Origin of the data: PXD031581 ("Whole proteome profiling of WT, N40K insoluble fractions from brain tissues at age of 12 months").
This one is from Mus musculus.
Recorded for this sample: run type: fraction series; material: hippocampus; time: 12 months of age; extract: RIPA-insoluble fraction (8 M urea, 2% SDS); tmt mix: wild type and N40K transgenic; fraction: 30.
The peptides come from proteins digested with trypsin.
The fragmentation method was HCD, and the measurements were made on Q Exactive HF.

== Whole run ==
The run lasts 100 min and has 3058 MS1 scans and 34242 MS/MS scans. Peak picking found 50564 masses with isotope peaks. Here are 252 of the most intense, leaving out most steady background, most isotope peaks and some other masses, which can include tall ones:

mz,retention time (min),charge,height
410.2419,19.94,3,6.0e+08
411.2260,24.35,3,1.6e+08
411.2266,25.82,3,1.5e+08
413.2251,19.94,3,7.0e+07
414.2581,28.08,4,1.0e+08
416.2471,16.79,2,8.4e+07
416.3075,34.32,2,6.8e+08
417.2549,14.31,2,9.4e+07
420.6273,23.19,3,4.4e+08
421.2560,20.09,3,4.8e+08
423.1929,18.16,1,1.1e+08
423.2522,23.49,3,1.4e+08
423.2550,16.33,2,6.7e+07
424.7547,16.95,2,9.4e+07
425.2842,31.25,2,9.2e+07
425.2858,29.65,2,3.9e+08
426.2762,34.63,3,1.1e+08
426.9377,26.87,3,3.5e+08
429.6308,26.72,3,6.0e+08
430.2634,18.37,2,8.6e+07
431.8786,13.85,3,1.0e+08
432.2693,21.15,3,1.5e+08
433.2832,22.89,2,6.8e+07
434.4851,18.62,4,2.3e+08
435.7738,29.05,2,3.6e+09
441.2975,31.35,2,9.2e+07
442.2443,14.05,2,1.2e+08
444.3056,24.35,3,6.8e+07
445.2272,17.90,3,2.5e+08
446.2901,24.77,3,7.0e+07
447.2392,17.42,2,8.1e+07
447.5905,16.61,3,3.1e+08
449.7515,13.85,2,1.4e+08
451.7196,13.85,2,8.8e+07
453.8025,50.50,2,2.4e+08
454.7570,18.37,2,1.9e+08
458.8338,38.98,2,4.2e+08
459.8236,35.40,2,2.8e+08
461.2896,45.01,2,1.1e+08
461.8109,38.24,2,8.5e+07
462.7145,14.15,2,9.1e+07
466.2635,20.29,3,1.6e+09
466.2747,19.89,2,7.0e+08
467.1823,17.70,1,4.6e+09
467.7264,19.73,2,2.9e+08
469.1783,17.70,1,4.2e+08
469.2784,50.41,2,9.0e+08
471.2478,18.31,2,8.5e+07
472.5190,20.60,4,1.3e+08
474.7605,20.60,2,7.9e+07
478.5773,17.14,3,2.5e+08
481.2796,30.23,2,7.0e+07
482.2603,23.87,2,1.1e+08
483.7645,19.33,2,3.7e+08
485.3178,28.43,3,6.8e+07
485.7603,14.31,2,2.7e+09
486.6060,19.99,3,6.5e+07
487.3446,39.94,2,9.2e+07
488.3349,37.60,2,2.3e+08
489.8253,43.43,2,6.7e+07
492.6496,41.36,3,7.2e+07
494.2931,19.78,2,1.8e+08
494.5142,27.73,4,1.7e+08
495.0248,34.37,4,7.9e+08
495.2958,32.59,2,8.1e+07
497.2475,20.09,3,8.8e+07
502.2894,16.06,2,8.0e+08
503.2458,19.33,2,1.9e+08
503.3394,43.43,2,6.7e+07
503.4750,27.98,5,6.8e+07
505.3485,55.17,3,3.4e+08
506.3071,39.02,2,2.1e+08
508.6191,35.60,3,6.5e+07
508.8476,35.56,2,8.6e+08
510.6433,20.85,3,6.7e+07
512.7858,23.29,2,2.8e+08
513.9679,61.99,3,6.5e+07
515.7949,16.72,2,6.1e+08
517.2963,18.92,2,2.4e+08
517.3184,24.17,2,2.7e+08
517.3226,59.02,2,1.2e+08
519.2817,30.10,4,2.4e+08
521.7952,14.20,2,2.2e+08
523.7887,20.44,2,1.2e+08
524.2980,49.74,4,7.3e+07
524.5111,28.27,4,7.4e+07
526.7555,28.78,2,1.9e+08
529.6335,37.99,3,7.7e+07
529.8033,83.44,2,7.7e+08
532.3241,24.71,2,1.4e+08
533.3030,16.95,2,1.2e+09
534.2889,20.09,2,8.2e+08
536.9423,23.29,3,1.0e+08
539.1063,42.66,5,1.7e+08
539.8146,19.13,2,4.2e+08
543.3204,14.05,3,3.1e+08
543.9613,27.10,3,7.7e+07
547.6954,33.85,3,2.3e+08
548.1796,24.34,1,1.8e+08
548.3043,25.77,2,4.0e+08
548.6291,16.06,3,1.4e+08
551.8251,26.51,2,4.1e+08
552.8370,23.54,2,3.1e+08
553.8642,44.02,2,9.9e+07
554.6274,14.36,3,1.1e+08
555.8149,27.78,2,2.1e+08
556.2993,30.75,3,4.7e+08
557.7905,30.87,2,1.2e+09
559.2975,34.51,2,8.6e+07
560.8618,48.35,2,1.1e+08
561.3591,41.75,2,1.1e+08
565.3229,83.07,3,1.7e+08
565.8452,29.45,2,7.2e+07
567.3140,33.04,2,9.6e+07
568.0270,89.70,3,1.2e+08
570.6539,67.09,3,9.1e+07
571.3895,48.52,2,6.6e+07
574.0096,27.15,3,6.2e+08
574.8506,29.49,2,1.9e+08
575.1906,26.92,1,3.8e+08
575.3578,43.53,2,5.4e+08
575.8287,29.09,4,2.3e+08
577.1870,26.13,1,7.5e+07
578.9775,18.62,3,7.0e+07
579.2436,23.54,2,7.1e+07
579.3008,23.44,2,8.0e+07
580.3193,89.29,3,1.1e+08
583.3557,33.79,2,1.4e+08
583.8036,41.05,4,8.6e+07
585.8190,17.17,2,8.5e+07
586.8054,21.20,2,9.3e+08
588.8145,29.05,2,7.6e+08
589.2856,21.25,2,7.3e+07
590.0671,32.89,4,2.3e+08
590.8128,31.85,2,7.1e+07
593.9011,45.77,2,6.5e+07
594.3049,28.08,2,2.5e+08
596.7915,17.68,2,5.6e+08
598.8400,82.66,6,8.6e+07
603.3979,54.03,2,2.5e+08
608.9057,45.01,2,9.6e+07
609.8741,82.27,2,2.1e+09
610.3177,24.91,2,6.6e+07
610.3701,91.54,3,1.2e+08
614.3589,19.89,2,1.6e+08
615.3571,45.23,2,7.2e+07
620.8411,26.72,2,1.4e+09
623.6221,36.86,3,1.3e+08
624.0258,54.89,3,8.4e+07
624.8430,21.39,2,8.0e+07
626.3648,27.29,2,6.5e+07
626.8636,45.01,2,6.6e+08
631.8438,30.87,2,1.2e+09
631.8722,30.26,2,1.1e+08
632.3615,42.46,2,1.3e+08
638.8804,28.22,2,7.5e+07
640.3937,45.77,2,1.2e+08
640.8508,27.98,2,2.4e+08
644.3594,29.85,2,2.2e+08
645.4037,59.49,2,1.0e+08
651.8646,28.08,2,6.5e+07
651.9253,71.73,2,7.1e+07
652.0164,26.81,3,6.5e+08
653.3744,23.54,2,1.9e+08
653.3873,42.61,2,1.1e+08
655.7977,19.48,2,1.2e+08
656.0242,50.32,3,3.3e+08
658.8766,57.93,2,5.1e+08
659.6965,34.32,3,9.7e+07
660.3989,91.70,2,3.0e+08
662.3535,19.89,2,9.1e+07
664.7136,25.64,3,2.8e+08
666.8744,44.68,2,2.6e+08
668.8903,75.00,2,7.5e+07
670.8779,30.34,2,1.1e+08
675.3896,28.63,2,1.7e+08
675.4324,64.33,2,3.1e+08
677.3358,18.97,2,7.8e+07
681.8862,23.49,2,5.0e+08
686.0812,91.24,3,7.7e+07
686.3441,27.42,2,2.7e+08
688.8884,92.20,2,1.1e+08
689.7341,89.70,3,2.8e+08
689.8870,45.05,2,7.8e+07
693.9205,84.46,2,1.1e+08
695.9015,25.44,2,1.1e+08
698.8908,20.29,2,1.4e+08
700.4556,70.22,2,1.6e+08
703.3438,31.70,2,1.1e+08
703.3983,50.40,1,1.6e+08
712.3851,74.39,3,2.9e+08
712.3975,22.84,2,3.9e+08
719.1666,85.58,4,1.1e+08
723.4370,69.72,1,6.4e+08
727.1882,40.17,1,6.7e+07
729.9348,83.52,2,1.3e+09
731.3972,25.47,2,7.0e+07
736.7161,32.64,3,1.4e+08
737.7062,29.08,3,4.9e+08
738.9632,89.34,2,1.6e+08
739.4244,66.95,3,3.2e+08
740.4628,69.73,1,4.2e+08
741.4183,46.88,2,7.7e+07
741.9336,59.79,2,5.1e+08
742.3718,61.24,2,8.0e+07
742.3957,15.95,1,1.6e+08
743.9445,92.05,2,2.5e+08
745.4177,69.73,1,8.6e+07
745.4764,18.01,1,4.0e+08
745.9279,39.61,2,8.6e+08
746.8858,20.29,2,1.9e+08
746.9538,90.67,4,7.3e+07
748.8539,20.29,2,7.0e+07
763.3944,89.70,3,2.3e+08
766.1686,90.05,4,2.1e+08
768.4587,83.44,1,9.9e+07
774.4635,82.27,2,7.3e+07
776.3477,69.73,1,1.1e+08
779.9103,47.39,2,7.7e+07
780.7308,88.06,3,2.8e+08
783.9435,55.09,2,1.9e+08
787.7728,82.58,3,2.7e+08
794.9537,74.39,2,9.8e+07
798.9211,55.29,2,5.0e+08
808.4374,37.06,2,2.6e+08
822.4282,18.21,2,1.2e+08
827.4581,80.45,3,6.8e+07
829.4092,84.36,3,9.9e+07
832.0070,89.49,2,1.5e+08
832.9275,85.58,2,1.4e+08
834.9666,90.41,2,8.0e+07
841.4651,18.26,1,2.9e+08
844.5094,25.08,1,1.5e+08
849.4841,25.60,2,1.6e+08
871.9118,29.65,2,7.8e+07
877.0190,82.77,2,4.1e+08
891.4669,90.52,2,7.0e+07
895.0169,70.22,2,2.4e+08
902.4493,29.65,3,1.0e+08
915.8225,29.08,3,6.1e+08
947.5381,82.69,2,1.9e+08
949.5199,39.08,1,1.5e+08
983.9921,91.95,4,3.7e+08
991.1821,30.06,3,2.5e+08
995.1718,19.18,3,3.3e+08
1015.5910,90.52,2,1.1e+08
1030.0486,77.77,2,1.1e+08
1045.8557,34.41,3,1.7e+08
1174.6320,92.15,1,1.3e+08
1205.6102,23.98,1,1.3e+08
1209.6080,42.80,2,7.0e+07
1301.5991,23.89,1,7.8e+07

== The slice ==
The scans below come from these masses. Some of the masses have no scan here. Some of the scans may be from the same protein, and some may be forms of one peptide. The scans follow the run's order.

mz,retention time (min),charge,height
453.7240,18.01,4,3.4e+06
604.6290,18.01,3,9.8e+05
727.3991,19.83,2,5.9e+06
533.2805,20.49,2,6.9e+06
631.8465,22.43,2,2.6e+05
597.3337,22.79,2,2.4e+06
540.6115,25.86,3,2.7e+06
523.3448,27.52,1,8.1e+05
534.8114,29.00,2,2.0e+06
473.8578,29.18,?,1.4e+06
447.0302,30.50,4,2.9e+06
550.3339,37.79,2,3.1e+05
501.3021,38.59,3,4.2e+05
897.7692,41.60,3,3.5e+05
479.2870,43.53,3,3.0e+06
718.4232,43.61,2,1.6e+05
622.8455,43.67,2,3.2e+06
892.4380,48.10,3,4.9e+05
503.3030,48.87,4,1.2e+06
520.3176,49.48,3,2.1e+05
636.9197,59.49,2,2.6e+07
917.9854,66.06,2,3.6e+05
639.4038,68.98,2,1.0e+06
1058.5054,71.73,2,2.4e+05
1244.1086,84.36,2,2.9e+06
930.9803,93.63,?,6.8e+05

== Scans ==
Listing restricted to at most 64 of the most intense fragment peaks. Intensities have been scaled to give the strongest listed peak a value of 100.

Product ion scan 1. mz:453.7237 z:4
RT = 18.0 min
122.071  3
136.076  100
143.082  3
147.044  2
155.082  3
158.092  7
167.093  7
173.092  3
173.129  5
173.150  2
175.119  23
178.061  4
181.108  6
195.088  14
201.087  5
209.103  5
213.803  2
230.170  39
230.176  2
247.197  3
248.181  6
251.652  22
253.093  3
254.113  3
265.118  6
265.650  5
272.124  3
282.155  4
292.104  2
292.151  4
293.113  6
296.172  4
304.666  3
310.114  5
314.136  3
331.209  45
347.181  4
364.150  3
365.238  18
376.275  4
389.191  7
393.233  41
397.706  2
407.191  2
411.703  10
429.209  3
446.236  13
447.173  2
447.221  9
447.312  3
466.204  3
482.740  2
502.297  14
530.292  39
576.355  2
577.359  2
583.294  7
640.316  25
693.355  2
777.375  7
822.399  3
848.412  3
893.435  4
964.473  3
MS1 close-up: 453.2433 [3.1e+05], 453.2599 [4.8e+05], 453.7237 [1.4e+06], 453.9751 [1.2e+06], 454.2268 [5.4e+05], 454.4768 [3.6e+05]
Candidate: [+229.1629]-YHYEAAAHGHDGVR - almost certain
From: Hyaluronan and proteoglycan link protein 4 (Hapln4, Q80WM4)
Labelled peaks:
136.076 immonium Y
143.082 AA internal
158.092 y(1)-NH3
167.093 HG-CO internal
173.092 EA-CO internal
175.119 y(1)
181.108 AH-CO internal
195.088 HG internal
201.087 EA internal
209.103 AH internal
230.170 intact tag
253.093 HD internal
254.113 EAA-H2O internal
265.118 YE-CO internal
265.650 b(2)++
272.124 EAA internal
292.151 y(5)++
293.113 YE internal
310.114 GHD internal
331.209 y(3)
347.181 b(3)++
364.150 YEA internal
365.238 a(1)
389.191 y(7)++
393.233 b(1)
411.703 b(4)++
429.209 y(4)-NH3
446.236 y(4)
447.173 HGHD internal
447.221 b(5)++
482.740 b(6)++
502.297 a(2)
530.292 b(2)
583.294 y(5)
640.316 y(6)
693.355 b(3)
777.375 y(7)
822.399 b(4)
848.412 y(8)
893.435 b(5)
964.473 b(6)

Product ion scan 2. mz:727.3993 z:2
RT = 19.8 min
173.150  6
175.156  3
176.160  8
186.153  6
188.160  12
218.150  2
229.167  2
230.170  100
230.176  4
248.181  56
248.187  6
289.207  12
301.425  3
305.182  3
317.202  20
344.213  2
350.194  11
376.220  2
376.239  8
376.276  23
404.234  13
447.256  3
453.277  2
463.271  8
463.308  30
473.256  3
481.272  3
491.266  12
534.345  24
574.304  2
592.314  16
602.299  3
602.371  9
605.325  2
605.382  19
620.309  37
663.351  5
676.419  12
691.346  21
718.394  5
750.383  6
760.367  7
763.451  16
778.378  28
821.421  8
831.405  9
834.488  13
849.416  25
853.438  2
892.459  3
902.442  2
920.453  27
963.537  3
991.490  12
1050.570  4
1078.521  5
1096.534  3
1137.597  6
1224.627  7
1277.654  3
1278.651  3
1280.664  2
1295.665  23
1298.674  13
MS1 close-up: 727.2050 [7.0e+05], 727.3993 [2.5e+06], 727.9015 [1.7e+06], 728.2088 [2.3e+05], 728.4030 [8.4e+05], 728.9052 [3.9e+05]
Candidate: [+229.1629]-SSSEASAAASK[+229.1629] - almost certain
From: IQ motif and SEC7 domain-containing protein 3 (Iqsec3, Q3TES0)
Labelled peaks:
230.170 intact tag
289.207 a(1)
317.202 b(1)
376.239 a(2)
376.276 y(1)
404.234 b(2)
463.271 a(3)
463.308 y(2)
473.256 b(3)-H2O
491.266 b(3)
534.345 y(3)
592.314 a(4)
602.299 b(4)-H2O
605.382 y(4)
620.309 b(4)
663.351 a(5)
676.419 y(5)
691.346 b(5)
718.394 precursor-H2O++
750.383 a(6)
760.367 b(6)-H2O
763.451 y(6)
778.378 b(6)
821.421 a(7)
831.405 b(7)-H2O
834.488 y(7)
849.416 b(7)
892.459 a(8)
902.442 b(8)-H2O
920.453 b(8)
963.537 y(8)
991.490 b(9)
1050.570 y(9)
1078.521 b(10)
1137.597 y(10)

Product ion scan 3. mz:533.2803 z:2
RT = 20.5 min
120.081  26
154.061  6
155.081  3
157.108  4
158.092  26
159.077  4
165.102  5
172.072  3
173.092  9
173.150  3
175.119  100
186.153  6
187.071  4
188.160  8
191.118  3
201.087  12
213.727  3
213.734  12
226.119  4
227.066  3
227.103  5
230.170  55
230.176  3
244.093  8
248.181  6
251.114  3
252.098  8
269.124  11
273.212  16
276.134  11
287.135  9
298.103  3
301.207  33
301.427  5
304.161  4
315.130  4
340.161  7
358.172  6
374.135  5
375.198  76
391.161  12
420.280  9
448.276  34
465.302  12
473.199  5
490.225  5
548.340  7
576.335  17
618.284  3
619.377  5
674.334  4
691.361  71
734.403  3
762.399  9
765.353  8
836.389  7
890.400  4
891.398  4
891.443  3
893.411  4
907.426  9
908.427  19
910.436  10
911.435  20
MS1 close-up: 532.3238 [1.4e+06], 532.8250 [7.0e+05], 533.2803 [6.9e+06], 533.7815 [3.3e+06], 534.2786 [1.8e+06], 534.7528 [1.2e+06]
Candidate: [+229.1629]-AFQDAER - almost certain
From: RIKEN cDNA D430041D05 gene (D430041D05Rik, A0A2R8VKG2)
Labelled peaks:
120.081 immonium F
157.108 y(1)-H2O
158.092 y(1)-NH3
159.077 DA-CO internal
173.092 AE-CO internal
175.119 y(1)
187.071 DA internal
201.087 AE internal
230.170 intact tag
244.093 QD internal
273.212 a(1)
276.134 FQ internal
287.135 y(2)-NH3
301.207 b(1)
304.161 y(2)
315.130 QDA internal
358.172 y(3)-NH3
375.198 y(3)
391.161 FQD internal
420.280 a(2)
448.276 b(2)
473.199 y(4)-NH3
490.225 y(4)
548.340 a(3)
576.335 b(3)
618.284 y(5)
674.334 b(4)-NH3
691.361 b(4)
734.403 a(5)
762.399 b(5)
765.353 y(6)
891.443 b(6)

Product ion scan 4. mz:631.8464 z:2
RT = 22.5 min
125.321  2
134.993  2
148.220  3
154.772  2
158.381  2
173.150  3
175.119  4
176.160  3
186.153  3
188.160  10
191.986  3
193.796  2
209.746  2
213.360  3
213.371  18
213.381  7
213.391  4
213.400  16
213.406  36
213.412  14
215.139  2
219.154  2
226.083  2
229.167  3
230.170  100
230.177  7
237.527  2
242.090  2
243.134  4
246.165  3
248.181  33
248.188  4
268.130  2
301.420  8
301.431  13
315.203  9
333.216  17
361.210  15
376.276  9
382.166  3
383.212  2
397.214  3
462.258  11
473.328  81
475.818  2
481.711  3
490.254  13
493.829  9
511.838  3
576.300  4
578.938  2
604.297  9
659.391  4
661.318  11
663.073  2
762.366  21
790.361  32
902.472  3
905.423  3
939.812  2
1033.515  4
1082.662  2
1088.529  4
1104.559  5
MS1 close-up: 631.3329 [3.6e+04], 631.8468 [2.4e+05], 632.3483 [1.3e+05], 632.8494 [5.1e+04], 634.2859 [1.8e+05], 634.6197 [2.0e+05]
Candidate: [+229.1629]-MENGEPK[+229.1629] - almost certain
From: Receptor-type tyrosine-protein phosphatase delta (Ptprd, Q64487)
Labelled peaks:
230.170 intact tag
333.216 a(1)
361.210 b(1)
376.276 y(1)
462.258 a(2)
473.328 y(2)
490.254 b(2)
576.300 a(3)
604.297 b(3)
659.391 y(4)
661.318 b(4)
762.366 a(5)
790.361 b(5)
902.472 y(6)

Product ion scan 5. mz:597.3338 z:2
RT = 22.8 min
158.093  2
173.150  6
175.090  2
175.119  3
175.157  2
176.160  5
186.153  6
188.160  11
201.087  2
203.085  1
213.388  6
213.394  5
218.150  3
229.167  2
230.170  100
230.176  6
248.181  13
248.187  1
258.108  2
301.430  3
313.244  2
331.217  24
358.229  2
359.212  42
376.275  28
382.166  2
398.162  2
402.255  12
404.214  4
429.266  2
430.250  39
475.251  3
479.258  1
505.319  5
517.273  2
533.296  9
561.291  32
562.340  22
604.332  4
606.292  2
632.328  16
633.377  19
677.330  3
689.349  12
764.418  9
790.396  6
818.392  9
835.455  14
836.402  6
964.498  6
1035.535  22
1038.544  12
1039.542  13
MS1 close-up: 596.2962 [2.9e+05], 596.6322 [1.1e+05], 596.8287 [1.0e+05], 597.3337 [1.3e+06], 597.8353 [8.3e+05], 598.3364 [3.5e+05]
Candidate: [+229.1629]-EAMAGEK[+229.1629] - almost certain
From: IQ motif and SEC7 domain-containing protein 3 (Iqsec3, Q3TES0)
Labelled peaks:
175.090 AM-CO internal
203.085 AM internal
230.170 intact tag
258.108 AGE internal
331.217 a(1)
359.212 b(1)
376.275 y(1)
402.255 a(2)
430.250 b(2)
505.319 y(2)
533.296 a(3)
561.291 b(3)
562.340 y(3)
604.332 a(4)
632.328 b(4)
633.377 y(4)
689.349 b(5)
764.418 y(5)
790.396 a(6)
818.392 b(6)
835.455 y(6)

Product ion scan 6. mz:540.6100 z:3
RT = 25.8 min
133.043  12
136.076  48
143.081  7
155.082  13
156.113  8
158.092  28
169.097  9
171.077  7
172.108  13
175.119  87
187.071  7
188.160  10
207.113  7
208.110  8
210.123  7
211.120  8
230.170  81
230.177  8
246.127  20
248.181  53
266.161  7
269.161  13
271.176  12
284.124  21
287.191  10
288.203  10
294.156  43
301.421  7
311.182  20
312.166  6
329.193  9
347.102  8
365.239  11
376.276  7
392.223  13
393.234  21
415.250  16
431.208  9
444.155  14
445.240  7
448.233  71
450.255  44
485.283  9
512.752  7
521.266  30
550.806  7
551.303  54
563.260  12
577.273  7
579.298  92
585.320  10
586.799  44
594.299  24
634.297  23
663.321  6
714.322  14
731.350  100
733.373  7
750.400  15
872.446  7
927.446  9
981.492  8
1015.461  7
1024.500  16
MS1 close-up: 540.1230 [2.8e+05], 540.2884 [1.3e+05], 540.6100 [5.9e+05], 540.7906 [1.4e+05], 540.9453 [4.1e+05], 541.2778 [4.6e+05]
Candidate: [+229.1629]-YGEPGRPADC[+57.0215]LR - almost certain
From: Myeloid-associated differentiation marker-like protein 2 (Myadml2, Q08AU7)
Labelled peaks:
133.043 immonium C(cam)
136.076 immonium Y
155.082 PG internal
158.092 y(1)-NH3
169.097 PA internal
175.119 y(1)
187.071 GE internal
230.170 intact tag
271.176 y(2)-NH3
284.124 GEP internal
288.203 y(2)
311.182 PGR internal
347.102 ADC[+57.0215] internal
365.239 a(1)
393.234 b(1)
431.208 y(3)-NH3
444.155 PADC[+57.0215] internal
445.240 b(6)++
448.233 y(3)
450.255 b(2)
512.752 y(9)-NH3++
521.266 y(9)++
551.303 a(3)
563.260 y(4)
577.273 y(10)-NH3++
579.298 b(3)
586.799 b(9)++
594.299 PGRPAD internal
634.297 y(5)
714.322 y(6)-NH3
731.350 y(6)
733.373 b(5)
872.446 b(6)-NH3
927.446 y(8)-NH3
1024.500 y(9)-NH3

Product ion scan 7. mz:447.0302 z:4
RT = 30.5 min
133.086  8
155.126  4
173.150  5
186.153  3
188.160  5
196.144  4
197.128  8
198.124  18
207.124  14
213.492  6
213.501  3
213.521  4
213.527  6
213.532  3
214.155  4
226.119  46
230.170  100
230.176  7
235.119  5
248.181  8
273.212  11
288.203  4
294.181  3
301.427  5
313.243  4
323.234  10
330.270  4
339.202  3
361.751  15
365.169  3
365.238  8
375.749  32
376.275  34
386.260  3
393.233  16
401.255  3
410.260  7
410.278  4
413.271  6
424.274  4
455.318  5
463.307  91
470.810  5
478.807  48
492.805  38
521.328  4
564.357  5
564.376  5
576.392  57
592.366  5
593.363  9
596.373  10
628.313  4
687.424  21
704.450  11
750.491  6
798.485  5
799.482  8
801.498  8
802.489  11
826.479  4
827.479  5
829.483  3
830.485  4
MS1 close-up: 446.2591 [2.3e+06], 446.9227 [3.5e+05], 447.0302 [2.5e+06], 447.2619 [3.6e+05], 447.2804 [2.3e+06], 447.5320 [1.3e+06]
Candidate: [+229.1629]-YK[+229.1629]PHPQISK[+229.1629] - almost certain
From: Phosphatidylinositol-3-phosphatase SAC1 (Sacm1l, Q9EP69)
Labelled peaks:
198.124 PQ-CO internal
207.124 PH-CO internal
226.119 PQ internal
230.170 intact tag
235.119 PH internal
339.202 PQI internal
365.238 a(1)
375.749 b(2)++
376.275 y(1)
393.233 b(1)
401.255 y(5)++
424.274 b(3)++
455.318 K[+229.1629]P internal
463.307 y(2)
492.805 b(4)++
576.392 y(3)
687.424 y(4)-NH3
704.450 y(4)
750.491 b(2)
801.498 y(5)

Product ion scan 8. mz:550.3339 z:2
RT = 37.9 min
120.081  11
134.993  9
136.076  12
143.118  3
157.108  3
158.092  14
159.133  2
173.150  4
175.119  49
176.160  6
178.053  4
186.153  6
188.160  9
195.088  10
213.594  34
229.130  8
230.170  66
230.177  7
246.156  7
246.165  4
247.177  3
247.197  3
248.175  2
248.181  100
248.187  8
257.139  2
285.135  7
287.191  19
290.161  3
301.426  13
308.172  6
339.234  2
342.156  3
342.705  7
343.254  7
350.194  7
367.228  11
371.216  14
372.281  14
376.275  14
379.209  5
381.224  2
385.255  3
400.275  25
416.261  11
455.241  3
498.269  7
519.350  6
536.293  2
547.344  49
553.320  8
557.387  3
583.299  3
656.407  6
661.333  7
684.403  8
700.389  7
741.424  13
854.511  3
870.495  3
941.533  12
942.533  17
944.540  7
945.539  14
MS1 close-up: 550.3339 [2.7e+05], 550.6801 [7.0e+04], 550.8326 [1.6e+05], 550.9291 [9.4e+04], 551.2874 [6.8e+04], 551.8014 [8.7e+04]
Candidate: [+229.1629]-GLFHGLAR - almost certain
From: Small ribosomal subunit protein uS5m (Mrps5, Q99N87)
Labelled peaks:
120.081 immonium F
157.108 y(1)-H2O
158.092 y(1)-NH3
175.119 y(1)
229.130 y(2)-NH3
230.170 intact tag
246.156 y(2)
287.191 b(1)
308.172 HGL internal
342.156 FHG internal
342.705 b(4)++
371.216 b(5)++
372.281 a(2)
379.209 HGLA internal
400.275 b(2)
416.261 y(4)
455.241 LFHG internal
519.350 a(3)
536.293 y(5)-NH3
547.344 b(3)
553.320 y(5)
656.407 a(4)
684.403 b(4)
700.389 y(6)
741.424 b(5)
854.511 b(6)

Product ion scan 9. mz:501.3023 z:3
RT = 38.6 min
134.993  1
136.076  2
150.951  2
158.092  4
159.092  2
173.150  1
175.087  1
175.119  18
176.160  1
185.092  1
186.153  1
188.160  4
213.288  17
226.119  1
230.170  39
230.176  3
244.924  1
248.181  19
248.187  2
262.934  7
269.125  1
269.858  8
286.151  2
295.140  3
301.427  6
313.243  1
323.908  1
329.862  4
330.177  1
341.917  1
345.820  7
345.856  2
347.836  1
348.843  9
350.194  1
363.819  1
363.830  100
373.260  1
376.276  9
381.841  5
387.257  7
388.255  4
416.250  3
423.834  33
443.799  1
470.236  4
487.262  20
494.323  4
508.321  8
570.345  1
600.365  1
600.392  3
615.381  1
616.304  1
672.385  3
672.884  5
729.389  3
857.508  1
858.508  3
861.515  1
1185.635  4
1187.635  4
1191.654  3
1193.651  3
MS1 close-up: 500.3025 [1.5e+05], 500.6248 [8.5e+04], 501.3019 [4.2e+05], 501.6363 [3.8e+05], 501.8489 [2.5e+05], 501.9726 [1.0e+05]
Candidate: [+229.1629]-WK[+229.1629]LEPSQR - almost certain
From: Voltage-dependent calcium channel beta subunit-associated regulatory protein (Cbarp, Q66L44)
Labelled peaks:
158.092 y(1)-NH3
159.092 immonium W
175.119 y(1)
230.170 intact tag
286.151 y(2)-NH3
387.257 b(2)++
388.255 a(1)
416.250 b(1)
443.799 b(3)++
470.236 y(4)-NH3
487.262 y(4)
508.321 b(4)++
600.365 b(6)++
616.304 y(5)
729.389 y(6)

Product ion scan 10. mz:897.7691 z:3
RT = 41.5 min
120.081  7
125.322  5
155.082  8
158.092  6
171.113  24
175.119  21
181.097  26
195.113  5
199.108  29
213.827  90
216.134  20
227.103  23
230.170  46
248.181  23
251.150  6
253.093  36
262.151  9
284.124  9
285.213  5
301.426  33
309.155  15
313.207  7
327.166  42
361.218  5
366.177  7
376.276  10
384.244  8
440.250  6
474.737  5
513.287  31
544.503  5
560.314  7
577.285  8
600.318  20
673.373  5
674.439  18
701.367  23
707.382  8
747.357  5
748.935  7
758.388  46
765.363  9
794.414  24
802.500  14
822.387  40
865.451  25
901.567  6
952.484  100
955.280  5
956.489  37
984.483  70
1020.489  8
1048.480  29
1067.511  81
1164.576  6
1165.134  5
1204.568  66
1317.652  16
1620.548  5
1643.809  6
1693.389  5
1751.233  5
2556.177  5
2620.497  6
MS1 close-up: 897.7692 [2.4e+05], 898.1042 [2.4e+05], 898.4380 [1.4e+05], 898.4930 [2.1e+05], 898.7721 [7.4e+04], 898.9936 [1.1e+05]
Candidate: [+229.1629]-M[+15.9949]AESTGPEPTQLHDSASFAQVSR - almost certain
From: RIKEN cDNA D430041D05 gene (D430041D05Rik, A0A2R8VKG2)
Labelled peaks:
120.081 immonium F
158.092 y(1)-NH3
175.119 y(1)
230.170 intact tag
262.151 y(2)
284.124 GPE internal
309.155 PTQ-H2O internal
327.166 PTQ internal
361.218 y(3)
366.177 LHD internal
384.244 b(2)-CH4SO
440.250 PTQL internal
513.287 b(3)-CH4SO
560.314 y(5)
577.285 b(3)
600.318 b(4)-CH4SO
701.367 b(5)-CH4SO
707.382 y(6)
747.357 b(5)-H2O
758.388 b(6)-CH4SO
765.363 b(5)
794.414 y(7)
822.387 b(6)
865.451 y(8)
952.484 y(9)
984.483 b(8)-CH4SO
1020.489 a(8)
1048.480 b(8)
1067.511 y(10)
1204.568 y(11)
1317.652 y(12)
1643.809 y(15)

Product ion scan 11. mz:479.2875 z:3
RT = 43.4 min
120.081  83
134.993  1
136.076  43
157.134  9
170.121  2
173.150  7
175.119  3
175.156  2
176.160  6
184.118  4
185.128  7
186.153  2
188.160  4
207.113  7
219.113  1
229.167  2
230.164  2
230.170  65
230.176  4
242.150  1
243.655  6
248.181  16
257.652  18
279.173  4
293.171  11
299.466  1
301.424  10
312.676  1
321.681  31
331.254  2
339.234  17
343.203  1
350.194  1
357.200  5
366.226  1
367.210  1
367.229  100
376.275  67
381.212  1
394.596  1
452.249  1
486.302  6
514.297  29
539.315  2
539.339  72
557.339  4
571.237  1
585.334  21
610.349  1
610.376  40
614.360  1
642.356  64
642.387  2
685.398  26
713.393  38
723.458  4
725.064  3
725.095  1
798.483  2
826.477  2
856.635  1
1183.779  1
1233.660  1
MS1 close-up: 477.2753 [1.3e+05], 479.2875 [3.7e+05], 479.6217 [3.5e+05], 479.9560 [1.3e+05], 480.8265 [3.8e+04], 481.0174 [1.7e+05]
Candidate: [+229.1629]-HFAGALAYK[+229.1629] - almost certain
From: Dedicator of cytokinesis protein 3 (Dock3, Q8CIQ7)
Labelled peaks:
120.081 immonium F
136.076 immonium Y
157.134 AL-CO internal
184.118 b(1)++
185.128 AL internal
219.113 FA internal
230.170 intact tag
242.150 GAL internal
257.652 b(2)++
293.171 b(3)++
312.676 b(4)-H2O++
321.681 b(4)++
339.234 a(1)
357.200 b(5)++
367.229 b(1)
376.275 y(1)
486.302 a(2)
514.297 b(2)
539.339 y(2)
557.339 a(3)
585.334 b(3)
610.376 y(3)
614.360 a(4)
642.356 b(4)
685.398 a(5)
713.393 b(5)
723.458 y(4)
798.483 a(6)
826.477 b(6)

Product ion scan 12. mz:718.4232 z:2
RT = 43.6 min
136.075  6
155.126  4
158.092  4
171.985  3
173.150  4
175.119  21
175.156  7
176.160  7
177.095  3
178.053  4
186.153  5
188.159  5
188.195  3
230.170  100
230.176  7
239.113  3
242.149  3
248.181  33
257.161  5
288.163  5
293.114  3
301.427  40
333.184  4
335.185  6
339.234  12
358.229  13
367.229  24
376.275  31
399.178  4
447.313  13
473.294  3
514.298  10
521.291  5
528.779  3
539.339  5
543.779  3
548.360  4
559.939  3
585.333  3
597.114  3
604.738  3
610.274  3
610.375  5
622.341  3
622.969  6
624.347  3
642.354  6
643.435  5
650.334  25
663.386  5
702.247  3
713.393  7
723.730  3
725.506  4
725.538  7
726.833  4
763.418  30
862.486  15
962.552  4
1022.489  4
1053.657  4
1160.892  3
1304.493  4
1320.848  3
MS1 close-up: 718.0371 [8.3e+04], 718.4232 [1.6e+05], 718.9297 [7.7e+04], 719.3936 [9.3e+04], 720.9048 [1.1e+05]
Same neutral mass as scan 11, in a different charge state and at about the same time. The peaks in common include that scan's b(1), b(2), b(3), b(4), b(5), y(1), y(2) and y(3).
Candidate: [+229.1629]-HFAGALAYK[+229.1629] - highly likely
From: Dedicator of cytokinesis protein 3 (Dock3, Q8CIQ7)
Labelled peaks:
136.075 immonium Y
230.170 intact tag
339.234 a(1)
367.229 b(1)
376.275 y(1)
514.298 b(2)
539.339 y(2)
585.333 b(3)
610.375 y(3)
624.347 b(4)-H2O
642.354 b(4)
713.393 b(5)

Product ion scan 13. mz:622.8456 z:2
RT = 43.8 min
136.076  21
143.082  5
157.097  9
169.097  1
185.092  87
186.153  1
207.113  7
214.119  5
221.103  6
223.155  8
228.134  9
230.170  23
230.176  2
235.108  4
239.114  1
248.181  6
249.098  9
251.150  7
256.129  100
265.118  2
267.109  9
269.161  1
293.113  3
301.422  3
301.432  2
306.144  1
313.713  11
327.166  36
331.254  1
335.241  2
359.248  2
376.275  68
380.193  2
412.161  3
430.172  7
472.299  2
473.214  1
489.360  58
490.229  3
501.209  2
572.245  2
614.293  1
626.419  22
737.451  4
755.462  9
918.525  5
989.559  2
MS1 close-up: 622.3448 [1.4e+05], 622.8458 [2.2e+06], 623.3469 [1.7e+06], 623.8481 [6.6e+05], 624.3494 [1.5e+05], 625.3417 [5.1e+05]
Candidate: [+42.0106]-AAAAYEHLK[+229.1629] - almost certain
From: Phosphatidylinositol-3-phosphatase SAC1 (Sacm1l, Q9EP69)
Labelled peaks:
136.076 immonium Y
143.082 AA internal
157.097 a(2)
185.092 b(2)
207.113 AY-CO internal
214.119 AAA internal
223.155 HL-CO internal
228.134 a(3)
230.170 intact tag
235.108 AY internal
239.114 EH-CO internal
249.098 EH-H2O internal
251.150 HL internal
256.129 b(3)
265.118 YE-CO internal
267.109 EH internal
293.113 YE internal
306.144 AAY internal
327.166 b(4)
359.248 y(1)-NH3
376.275 y(1)
380.193 EHL internal
412.161 YEH-H2O internal
430.172 YEH internal
489.360 y(2)
490.229 b(5)
501.209 AYEH internal
626.419 y(3)
737.451 y(4)-H2O
755.462 y(4)
918.525 y(5)
989.559 y(6)

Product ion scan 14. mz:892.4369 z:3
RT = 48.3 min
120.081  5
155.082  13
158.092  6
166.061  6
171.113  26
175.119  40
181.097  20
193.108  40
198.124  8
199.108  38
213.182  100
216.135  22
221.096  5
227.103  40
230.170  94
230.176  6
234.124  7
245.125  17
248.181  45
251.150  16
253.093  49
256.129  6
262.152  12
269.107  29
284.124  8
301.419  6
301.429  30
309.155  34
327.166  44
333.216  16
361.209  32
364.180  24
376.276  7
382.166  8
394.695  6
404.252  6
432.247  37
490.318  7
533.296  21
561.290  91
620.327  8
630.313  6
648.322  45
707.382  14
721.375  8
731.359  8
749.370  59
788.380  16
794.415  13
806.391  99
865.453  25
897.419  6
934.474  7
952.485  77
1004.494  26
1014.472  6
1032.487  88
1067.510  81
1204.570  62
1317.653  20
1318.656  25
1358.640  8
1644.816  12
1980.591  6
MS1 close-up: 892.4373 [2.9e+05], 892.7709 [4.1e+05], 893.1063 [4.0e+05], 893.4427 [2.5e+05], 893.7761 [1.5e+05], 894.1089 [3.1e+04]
Against scan 10, this peptide measures about 16.00 Da lighter. Recurring here: that scan's y(2), y(6), y(7), y(8), y(9), y(10), y(11) and y(12). Shifted by that mass: that scan's b(3) to 561.290, b(5) to 749.370, b(6) to 806.391, b(8) to 1032.487.
Candidate: [+229.1629]-MAESTGPEPTQLHDSASFAQVSR - almost certain
From: RIKEN cDNA D430041D05 gene (D430041D05Rik, A0A2R8VKG2)
Labelled peaks:
120.081 immonium F
155.082 GP internal
158.092 y(1)-NH3
171.113 PT-CO internal
175.119 y(1)
181.097 PT-H2O internal
199.108 PT internal
227.103 PE internal
230.170 intact tag
245.125 y(2)-NH3
251.150 LH internal
253.093 HD internal
256.129 TGP internal
262.152 y(2)
284.124 GPE internal
309.155 PTQ-H2O internal
327.166 PTQ internal
333.216 a(1)
361.209 b(1)
404.252 a(2)
432.247 b(2)
533.296 a(3)
561.290 b(3)
620.327 a(4)
630.313 b(4)-H2O
648.322 b(4)
707.382 y(6)
721.375 a(5)
731.359 b(5)-H2O
749.370 b(5)
788.380 b(6)-H2O
794.415 y(7)
806.391 b(6)
865.453 y(8)
897.419 b(15)-NH3++
934.474 y(9)-H2O
952.485 y(9)
1004.494 a(8)
1014.472 b(8)-H2O
1032.487 b(8)
1067.510 y(10)
1204.570 y(11)
1317.653 y(12)
1318.656 y(12) 13C
1358.640 b(11)

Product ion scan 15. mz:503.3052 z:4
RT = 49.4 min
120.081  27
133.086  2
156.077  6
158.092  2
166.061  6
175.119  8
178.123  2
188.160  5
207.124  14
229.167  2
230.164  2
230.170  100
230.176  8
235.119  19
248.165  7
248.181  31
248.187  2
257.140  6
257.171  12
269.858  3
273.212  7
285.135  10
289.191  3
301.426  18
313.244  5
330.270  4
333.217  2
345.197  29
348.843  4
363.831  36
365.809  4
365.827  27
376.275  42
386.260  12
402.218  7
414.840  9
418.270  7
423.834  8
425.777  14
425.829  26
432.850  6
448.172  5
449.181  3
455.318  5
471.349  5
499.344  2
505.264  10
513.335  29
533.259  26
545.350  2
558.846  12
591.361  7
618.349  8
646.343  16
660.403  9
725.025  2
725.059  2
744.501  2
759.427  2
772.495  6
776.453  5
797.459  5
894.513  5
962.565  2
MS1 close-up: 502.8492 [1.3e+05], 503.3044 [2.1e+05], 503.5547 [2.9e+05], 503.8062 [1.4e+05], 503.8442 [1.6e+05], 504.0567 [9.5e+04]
Candidate: [+229.1629]-N[+0.9840]GMILK[+229.1629]PHFHK[+229.1629] - almost certain
From: Large ribosomal subunit protein eL13 (Rpl13, P47963)
Labelled peaks:
120.081 immonium F
230.170 intact tag
257.171 y(2)++
345.197 b(1)
376.275 y(1)
402.218 b(2)
505.264 a(3)
513.335 y(2)
533.259 b(3)
558.846 b(6)++
618.349 a(4)
646.343 b(4)
660.403 y(3)
759.427 b(5)
797.459 y(4)
894.513 y(5)

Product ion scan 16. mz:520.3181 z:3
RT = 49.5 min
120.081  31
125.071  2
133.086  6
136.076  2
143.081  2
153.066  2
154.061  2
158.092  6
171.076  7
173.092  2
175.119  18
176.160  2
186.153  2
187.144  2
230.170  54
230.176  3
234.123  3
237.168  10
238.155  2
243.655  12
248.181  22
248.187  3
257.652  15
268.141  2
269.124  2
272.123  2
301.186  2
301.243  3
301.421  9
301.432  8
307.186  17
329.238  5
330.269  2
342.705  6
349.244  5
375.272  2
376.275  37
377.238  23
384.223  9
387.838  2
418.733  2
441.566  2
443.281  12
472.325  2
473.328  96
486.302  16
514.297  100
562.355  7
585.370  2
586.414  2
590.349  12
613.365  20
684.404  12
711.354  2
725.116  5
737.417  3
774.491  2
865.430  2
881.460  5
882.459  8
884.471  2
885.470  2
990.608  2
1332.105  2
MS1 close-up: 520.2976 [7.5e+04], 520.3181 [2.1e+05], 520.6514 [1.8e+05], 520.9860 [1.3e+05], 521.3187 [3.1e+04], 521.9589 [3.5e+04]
Candidate: [+229.1629]-FHVATSTLPK[+229.1629] - almost certain
From: G-protein coupled receptor 37-like 1 (Gpr37l1, Q99JG2)
Labelled peaks:
120.081 immonium F
173.092 AT internal
230.170 intact tag
237.168 y(2)++
257.652 b(2)++
307.186 b(3)++
342.705 b(4)++
349.244 a(1)
376.275 y(1)
377.238 b(1)
384.223 b(5)-H2O++
473.328 y(2)
486.302 a(2)
514.297 b(2)
585.370 a(3)
586.414 y(3)
613.365 b(3)
684.404 b(4)
774.491 y(5)

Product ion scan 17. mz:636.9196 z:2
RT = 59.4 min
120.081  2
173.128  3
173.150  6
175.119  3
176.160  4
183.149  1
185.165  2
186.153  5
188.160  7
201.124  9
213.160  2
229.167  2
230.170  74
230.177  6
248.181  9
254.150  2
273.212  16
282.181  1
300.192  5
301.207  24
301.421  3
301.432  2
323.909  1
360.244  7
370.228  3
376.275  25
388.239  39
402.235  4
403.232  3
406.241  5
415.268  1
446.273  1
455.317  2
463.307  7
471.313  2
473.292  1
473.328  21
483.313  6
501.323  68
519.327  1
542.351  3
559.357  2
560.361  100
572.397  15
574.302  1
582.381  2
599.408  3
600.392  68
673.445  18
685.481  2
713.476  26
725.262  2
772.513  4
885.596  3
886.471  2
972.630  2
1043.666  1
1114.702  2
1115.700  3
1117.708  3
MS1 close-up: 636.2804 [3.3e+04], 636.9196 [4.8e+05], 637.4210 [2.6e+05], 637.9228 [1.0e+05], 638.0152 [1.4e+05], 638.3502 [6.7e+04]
Candidate: [+229.1629]-ASLVIPSK[+229.1629] - almost certain
From: Inter-alpha-trypsin inhibitor heavy chain H5 (Itih5, Q8BJD1)
Labelled peaks:
173.128 SL-CO internal
185.165 LV-CO internal
201.124 SL internal
213.160 LV internal
230.170 intact tag
273.212 a(1)
282.181 SLV-H2O internal
300.192 SLV internal
301.207 b(1)
360.244 a(2)
370.228 b(2)-H2O
376.275 y(1)
388.239 b(2)
463.307 y(2)
473.328 a(3)
483.313 b(3)-H2O
501.323 b(3)
542.351 y(3)-H2O
560.361 y(3)
572.397 a(4)
582.381 b(4)-H2O
600.392 b(4)
673.445 y(4)
685.481 a(5)
713.476 b(5)
772.513 y(5)
885.596 y(6)
972.630 y(7)

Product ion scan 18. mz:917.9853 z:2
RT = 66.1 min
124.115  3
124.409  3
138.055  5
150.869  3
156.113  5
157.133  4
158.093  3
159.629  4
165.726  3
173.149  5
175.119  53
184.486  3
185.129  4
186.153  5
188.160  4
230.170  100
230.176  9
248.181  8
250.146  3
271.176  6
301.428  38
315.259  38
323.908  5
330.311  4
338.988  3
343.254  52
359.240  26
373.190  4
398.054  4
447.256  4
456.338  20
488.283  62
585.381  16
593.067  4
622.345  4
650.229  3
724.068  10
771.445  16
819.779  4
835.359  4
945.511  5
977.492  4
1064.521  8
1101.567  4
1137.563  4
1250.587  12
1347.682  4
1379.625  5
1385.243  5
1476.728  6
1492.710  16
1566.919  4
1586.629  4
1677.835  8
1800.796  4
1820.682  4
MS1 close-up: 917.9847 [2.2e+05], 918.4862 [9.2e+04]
Candidate: [+229.1629]-LLEGESSSSLDEAIR - almost certain
From: Growth hormone-regulated TBC protein 1 (Grtp1, Q9D3N8)
Labelled peaks:
157.133 AI-CO internal
158.093 y(1)-NH3
175.119 y(1)
185.129 AI internal
230.170 intact tag
271.176 y(2)-NH3
315.259 a(1)
343.254 b(1)
359.240 y(3)
456.338 b(2)
488.283 y(4)
585.381 b(3)
771.445 b(5)
945.511 b(7)
977.492 y(9)
1064.521 y(10)
1101.567 b(9)-H2O
1250.587 y(12)
1347.682 b(11)
1379.625 y(13)
1476.728 b(12)
1492.710 y(14)

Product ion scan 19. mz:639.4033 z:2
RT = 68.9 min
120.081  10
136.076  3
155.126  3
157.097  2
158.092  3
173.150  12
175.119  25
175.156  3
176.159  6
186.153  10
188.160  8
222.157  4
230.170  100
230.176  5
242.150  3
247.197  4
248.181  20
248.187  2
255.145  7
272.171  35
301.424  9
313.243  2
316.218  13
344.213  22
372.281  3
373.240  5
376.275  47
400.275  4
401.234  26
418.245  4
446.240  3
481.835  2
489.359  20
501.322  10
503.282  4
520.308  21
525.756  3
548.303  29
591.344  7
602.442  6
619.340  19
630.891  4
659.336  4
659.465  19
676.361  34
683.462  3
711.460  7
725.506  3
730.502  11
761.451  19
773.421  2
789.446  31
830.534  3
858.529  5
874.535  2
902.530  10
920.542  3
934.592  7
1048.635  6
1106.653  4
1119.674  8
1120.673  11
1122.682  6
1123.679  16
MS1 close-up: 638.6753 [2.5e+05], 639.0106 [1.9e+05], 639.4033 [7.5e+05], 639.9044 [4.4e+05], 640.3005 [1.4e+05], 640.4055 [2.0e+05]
Candidate: [+229.1629]-NGFAGLIK[+229.1629] - almost certain
From: Leucine-rich repeat transmembrane neuronal protein 2 (Lrrtm2, Q8BGA3)
Labelled peaks:
120.081 immonium F
230.170 intact tag
242.150 AGL internal
316.218 a(1)
344.213 b(1)
373.240 a(2)
376.275 y(1)
401.234 b(2)
489.359 y(2)
520.308 a(3)
548.303 b(3)
591.344 a(4)
602.442 y(3)
619.340 b(4)
630.891 precursor-NH3++
659.336 b(5)-NH3
659.465 y(4)
676.361 b(5)
730.502 y(5)
761.451 a(6)
789.446 b(6)
874.535 a(7)
902.530 b(7)
934.592 y(7)

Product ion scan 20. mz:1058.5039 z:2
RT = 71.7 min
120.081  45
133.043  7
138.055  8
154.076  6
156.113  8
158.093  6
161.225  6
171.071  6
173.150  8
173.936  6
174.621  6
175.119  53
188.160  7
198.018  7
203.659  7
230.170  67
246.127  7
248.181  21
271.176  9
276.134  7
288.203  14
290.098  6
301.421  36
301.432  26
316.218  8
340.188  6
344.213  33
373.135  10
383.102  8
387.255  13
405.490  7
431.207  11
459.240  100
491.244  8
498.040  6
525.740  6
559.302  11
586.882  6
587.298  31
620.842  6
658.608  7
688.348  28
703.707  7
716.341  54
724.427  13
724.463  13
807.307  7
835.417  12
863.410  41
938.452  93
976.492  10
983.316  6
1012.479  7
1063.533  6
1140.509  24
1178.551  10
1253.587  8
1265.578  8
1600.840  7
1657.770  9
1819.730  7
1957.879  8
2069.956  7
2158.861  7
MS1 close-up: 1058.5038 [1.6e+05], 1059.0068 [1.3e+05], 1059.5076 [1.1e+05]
Candidate: [+229.1629]-NDQEFISDSFQQC[+57.0215]LR - almost certain
From: Activating signal cointegrator 1 (Trip4, Q9QXN3)
Labelled peaks:
120.081 immonium F
133.043 immonium C(cam)
158.093 y(1)-NH3
175.119 y(1)
230.170 intact tag
271.176 y(2)-NH3
276.134 FQ internal
288.203 y(2)
290.098 SDS internal
316.218 a(1)
344.213 b(1)
373.135 DQE internal
431.207 y(3)-NH3
459.240 b(2)
559.302 a(3)
587.298 b(3)
688.348 a(4)
716.341 b(4)
835.417 a(5)
863.410 b(5)
938.452 y(7)
976.492 b(6)
1063.533 b(7)
1140.509 y(9)
1178.551 b(8)
1253.587 y(10)
1265.578 b(9)
1657.770 y(13)

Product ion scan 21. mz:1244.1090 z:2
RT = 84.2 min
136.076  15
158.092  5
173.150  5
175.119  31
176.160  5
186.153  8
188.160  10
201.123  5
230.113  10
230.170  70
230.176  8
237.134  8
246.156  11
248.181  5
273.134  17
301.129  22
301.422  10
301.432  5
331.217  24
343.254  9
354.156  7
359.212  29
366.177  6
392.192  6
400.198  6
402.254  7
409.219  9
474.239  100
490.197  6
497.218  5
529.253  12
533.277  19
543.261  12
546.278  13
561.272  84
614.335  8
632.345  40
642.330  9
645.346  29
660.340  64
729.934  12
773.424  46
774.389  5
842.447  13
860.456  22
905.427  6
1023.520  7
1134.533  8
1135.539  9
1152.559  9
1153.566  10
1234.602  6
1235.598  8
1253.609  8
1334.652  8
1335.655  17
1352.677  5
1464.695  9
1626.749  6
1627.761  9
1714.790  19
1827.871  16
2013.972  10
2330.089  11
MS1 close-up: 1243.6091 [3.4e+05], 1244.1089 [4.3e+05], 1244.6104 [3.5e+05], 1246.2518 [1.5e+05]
Candidate: [+229.1629]-EDSVLSYETVTQMEVHYAR with an M+1 precursor - highly likely
From: Disks large homolog 4 (Dlg4, Q62108)
Labelled peaks:
136.076 immonium Y
158.092 y(1)-NH3
175.119 y(1)
201.123 LS internal
230.113 TQ internal
230.170 intact tag
237.134 VH internal
246.156 y(2)
273.134 HY-CO internal
301.129 HY internal
331.217 a(1)
359.212 b(1)
366.177 EVH internal
392.192 y(3)-NH3
400.198 VHY internal
409.219 y(3)
474.239 b(2)
490.197 TQME internal
497.218 MEVH internal
529.253 y(4)-NH3
533.277 a(3)
543.261 b(3)-H2O
546.278 y(4)
561.272 b(3)
632.345 a(4)
642.330 b(4)-H2O
645.346 y(5)
660.340 b(4)
773.424 b(5)
774.389 y(6)
842.447 b(6)-H2O
860.456 b(6)
905.427 y(7)
1023.520 b(7)
1134.533 y(9)
1135.539 y(9) 13C
1152.559 b(8)
1153.566 b(8) 13C
1234.602 precursor-H2O++
1235.598 b(9)-H2O
1253.609 b(9)
1334.652 y(11)
1335.655 y(11) 13C
1352.677 b(10)
1626.749 y(13)
1627.761 y(13) 13C

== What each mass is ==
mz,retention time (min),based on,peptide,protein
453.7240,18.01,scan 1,[+229.1629]-YHYEAAAHGHDGVR,Hapln4
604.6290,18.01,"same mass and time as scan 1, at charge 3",[+229.1629]-YHYEAAAHGHDGVR,Hapln4
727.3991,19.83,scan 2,[+229.1629]-SSSEASAAASK[+229.1629],Iqsec3
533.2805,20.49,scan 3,[+229.1629]-AFQDAER,RIKEN cDNA D430041D05 gene (A0A2R8VKG2)
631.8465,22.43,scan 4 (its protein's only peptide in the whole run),[+229.1629]-MENGEPK[+229.1629],Ptprd (rests on one peptide)
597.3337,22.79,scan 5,[+229.1629]-EAMAGEK[+229.1629],Iqsec3
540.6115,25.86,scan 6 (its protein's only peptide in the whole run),[+229.1629]-YGEPGRPADC[+57.0215]LR,Myadml2 (rests on one peptide)
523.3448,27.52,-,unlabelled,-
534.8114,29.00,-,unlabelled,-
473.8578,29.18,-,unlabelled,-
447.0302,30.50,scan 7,[+229.1629]-YK[+229.1629]PHPQISK[+229.1629],Sacm1l
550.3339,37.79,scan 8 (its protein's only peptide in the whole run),[+229.1629]-GLFHGLAR,Mrps5 (rests on one peptide)
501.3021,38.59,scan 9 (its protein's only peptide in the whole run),[+229.1629]-WK[+229.1629]LEPSQR,Cbarp (rests on one peptide)
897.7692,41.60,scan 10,[+229.1629]-M[+15.9949]AESTGPEPTQLHDSASFAQVSR,RIKEN cDNA D430041D05 gene (A0A2R8VKG2)
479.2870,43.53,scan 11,[+229.1629]-HFAGALAYK[+229.1629],Dock3
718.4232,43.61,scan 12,[+229.1629]-HFAGALAYK[+229.1629],Dock3
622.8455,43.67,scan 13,[+42.0106]-AAAAYEHLK[+229.1629],Sacm1l
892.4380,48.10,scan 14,[+229.1629]-MAESTGPEPTQLHDSASFAQVSR,RIKEN cDNA D430041D05 gene (A0A2R8VKG2)
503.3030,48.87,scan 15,[+229.1629]-N[+0.9840]GMILK[+229.1629]PHFHK[+229.1629],Rpl13
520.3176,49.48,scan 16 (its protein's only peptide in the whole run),[+229.1629]-FHVATSTLPK[+229.1629],Gpr37l1 (rests on one peptide)
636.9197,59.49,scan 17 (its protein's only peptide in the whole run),[+229.1629]-ASLVIPSK[+229.1629],Itih5 (rests on one peptide)
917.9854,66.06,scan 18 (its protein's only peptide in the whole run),[+229.1629]-LLEGESSSSLDEAIR,Grtp1 (rests on one peptide)
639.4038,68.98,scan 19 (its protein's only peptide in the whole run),[+229.1629]-NGFAGLIK[+229.1629],Lrrtm2 (rests on one peptide)
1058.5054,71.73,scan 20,[+229.1629]-NDQEFISDSFQQC[+57.0215]LR,Trip4
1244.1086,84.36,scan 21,[+229.1629]-EDSVLSYETVTQMEVHYAR with an M+1 precursor,Dlg4
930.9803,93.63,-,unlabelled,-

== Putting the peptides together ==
- Scans 2 and 5: 2 peptides of IQ motif and SEC7 domain-containing protein 3 (Iqsec3, Q3TES0). These scans cover residues 613-623 and 1029-1035 of its 1195 residues.
- Scans 3, 10 and 14: 2 peptides of RIKEN cDNA D430041D05 gene (D430041D05Rik, A0A2R8VKG2). These scans cover residues 1221-1227 and 1917-1939 of its 2099 residues.
- Scans 7 and 13: 2 peptides of Phosphatidylinositol-3-phosphatase SAC1 (Sacm1l, Q9EP69). These scans cover residues 2-10 and 272-280 of its 587 residues.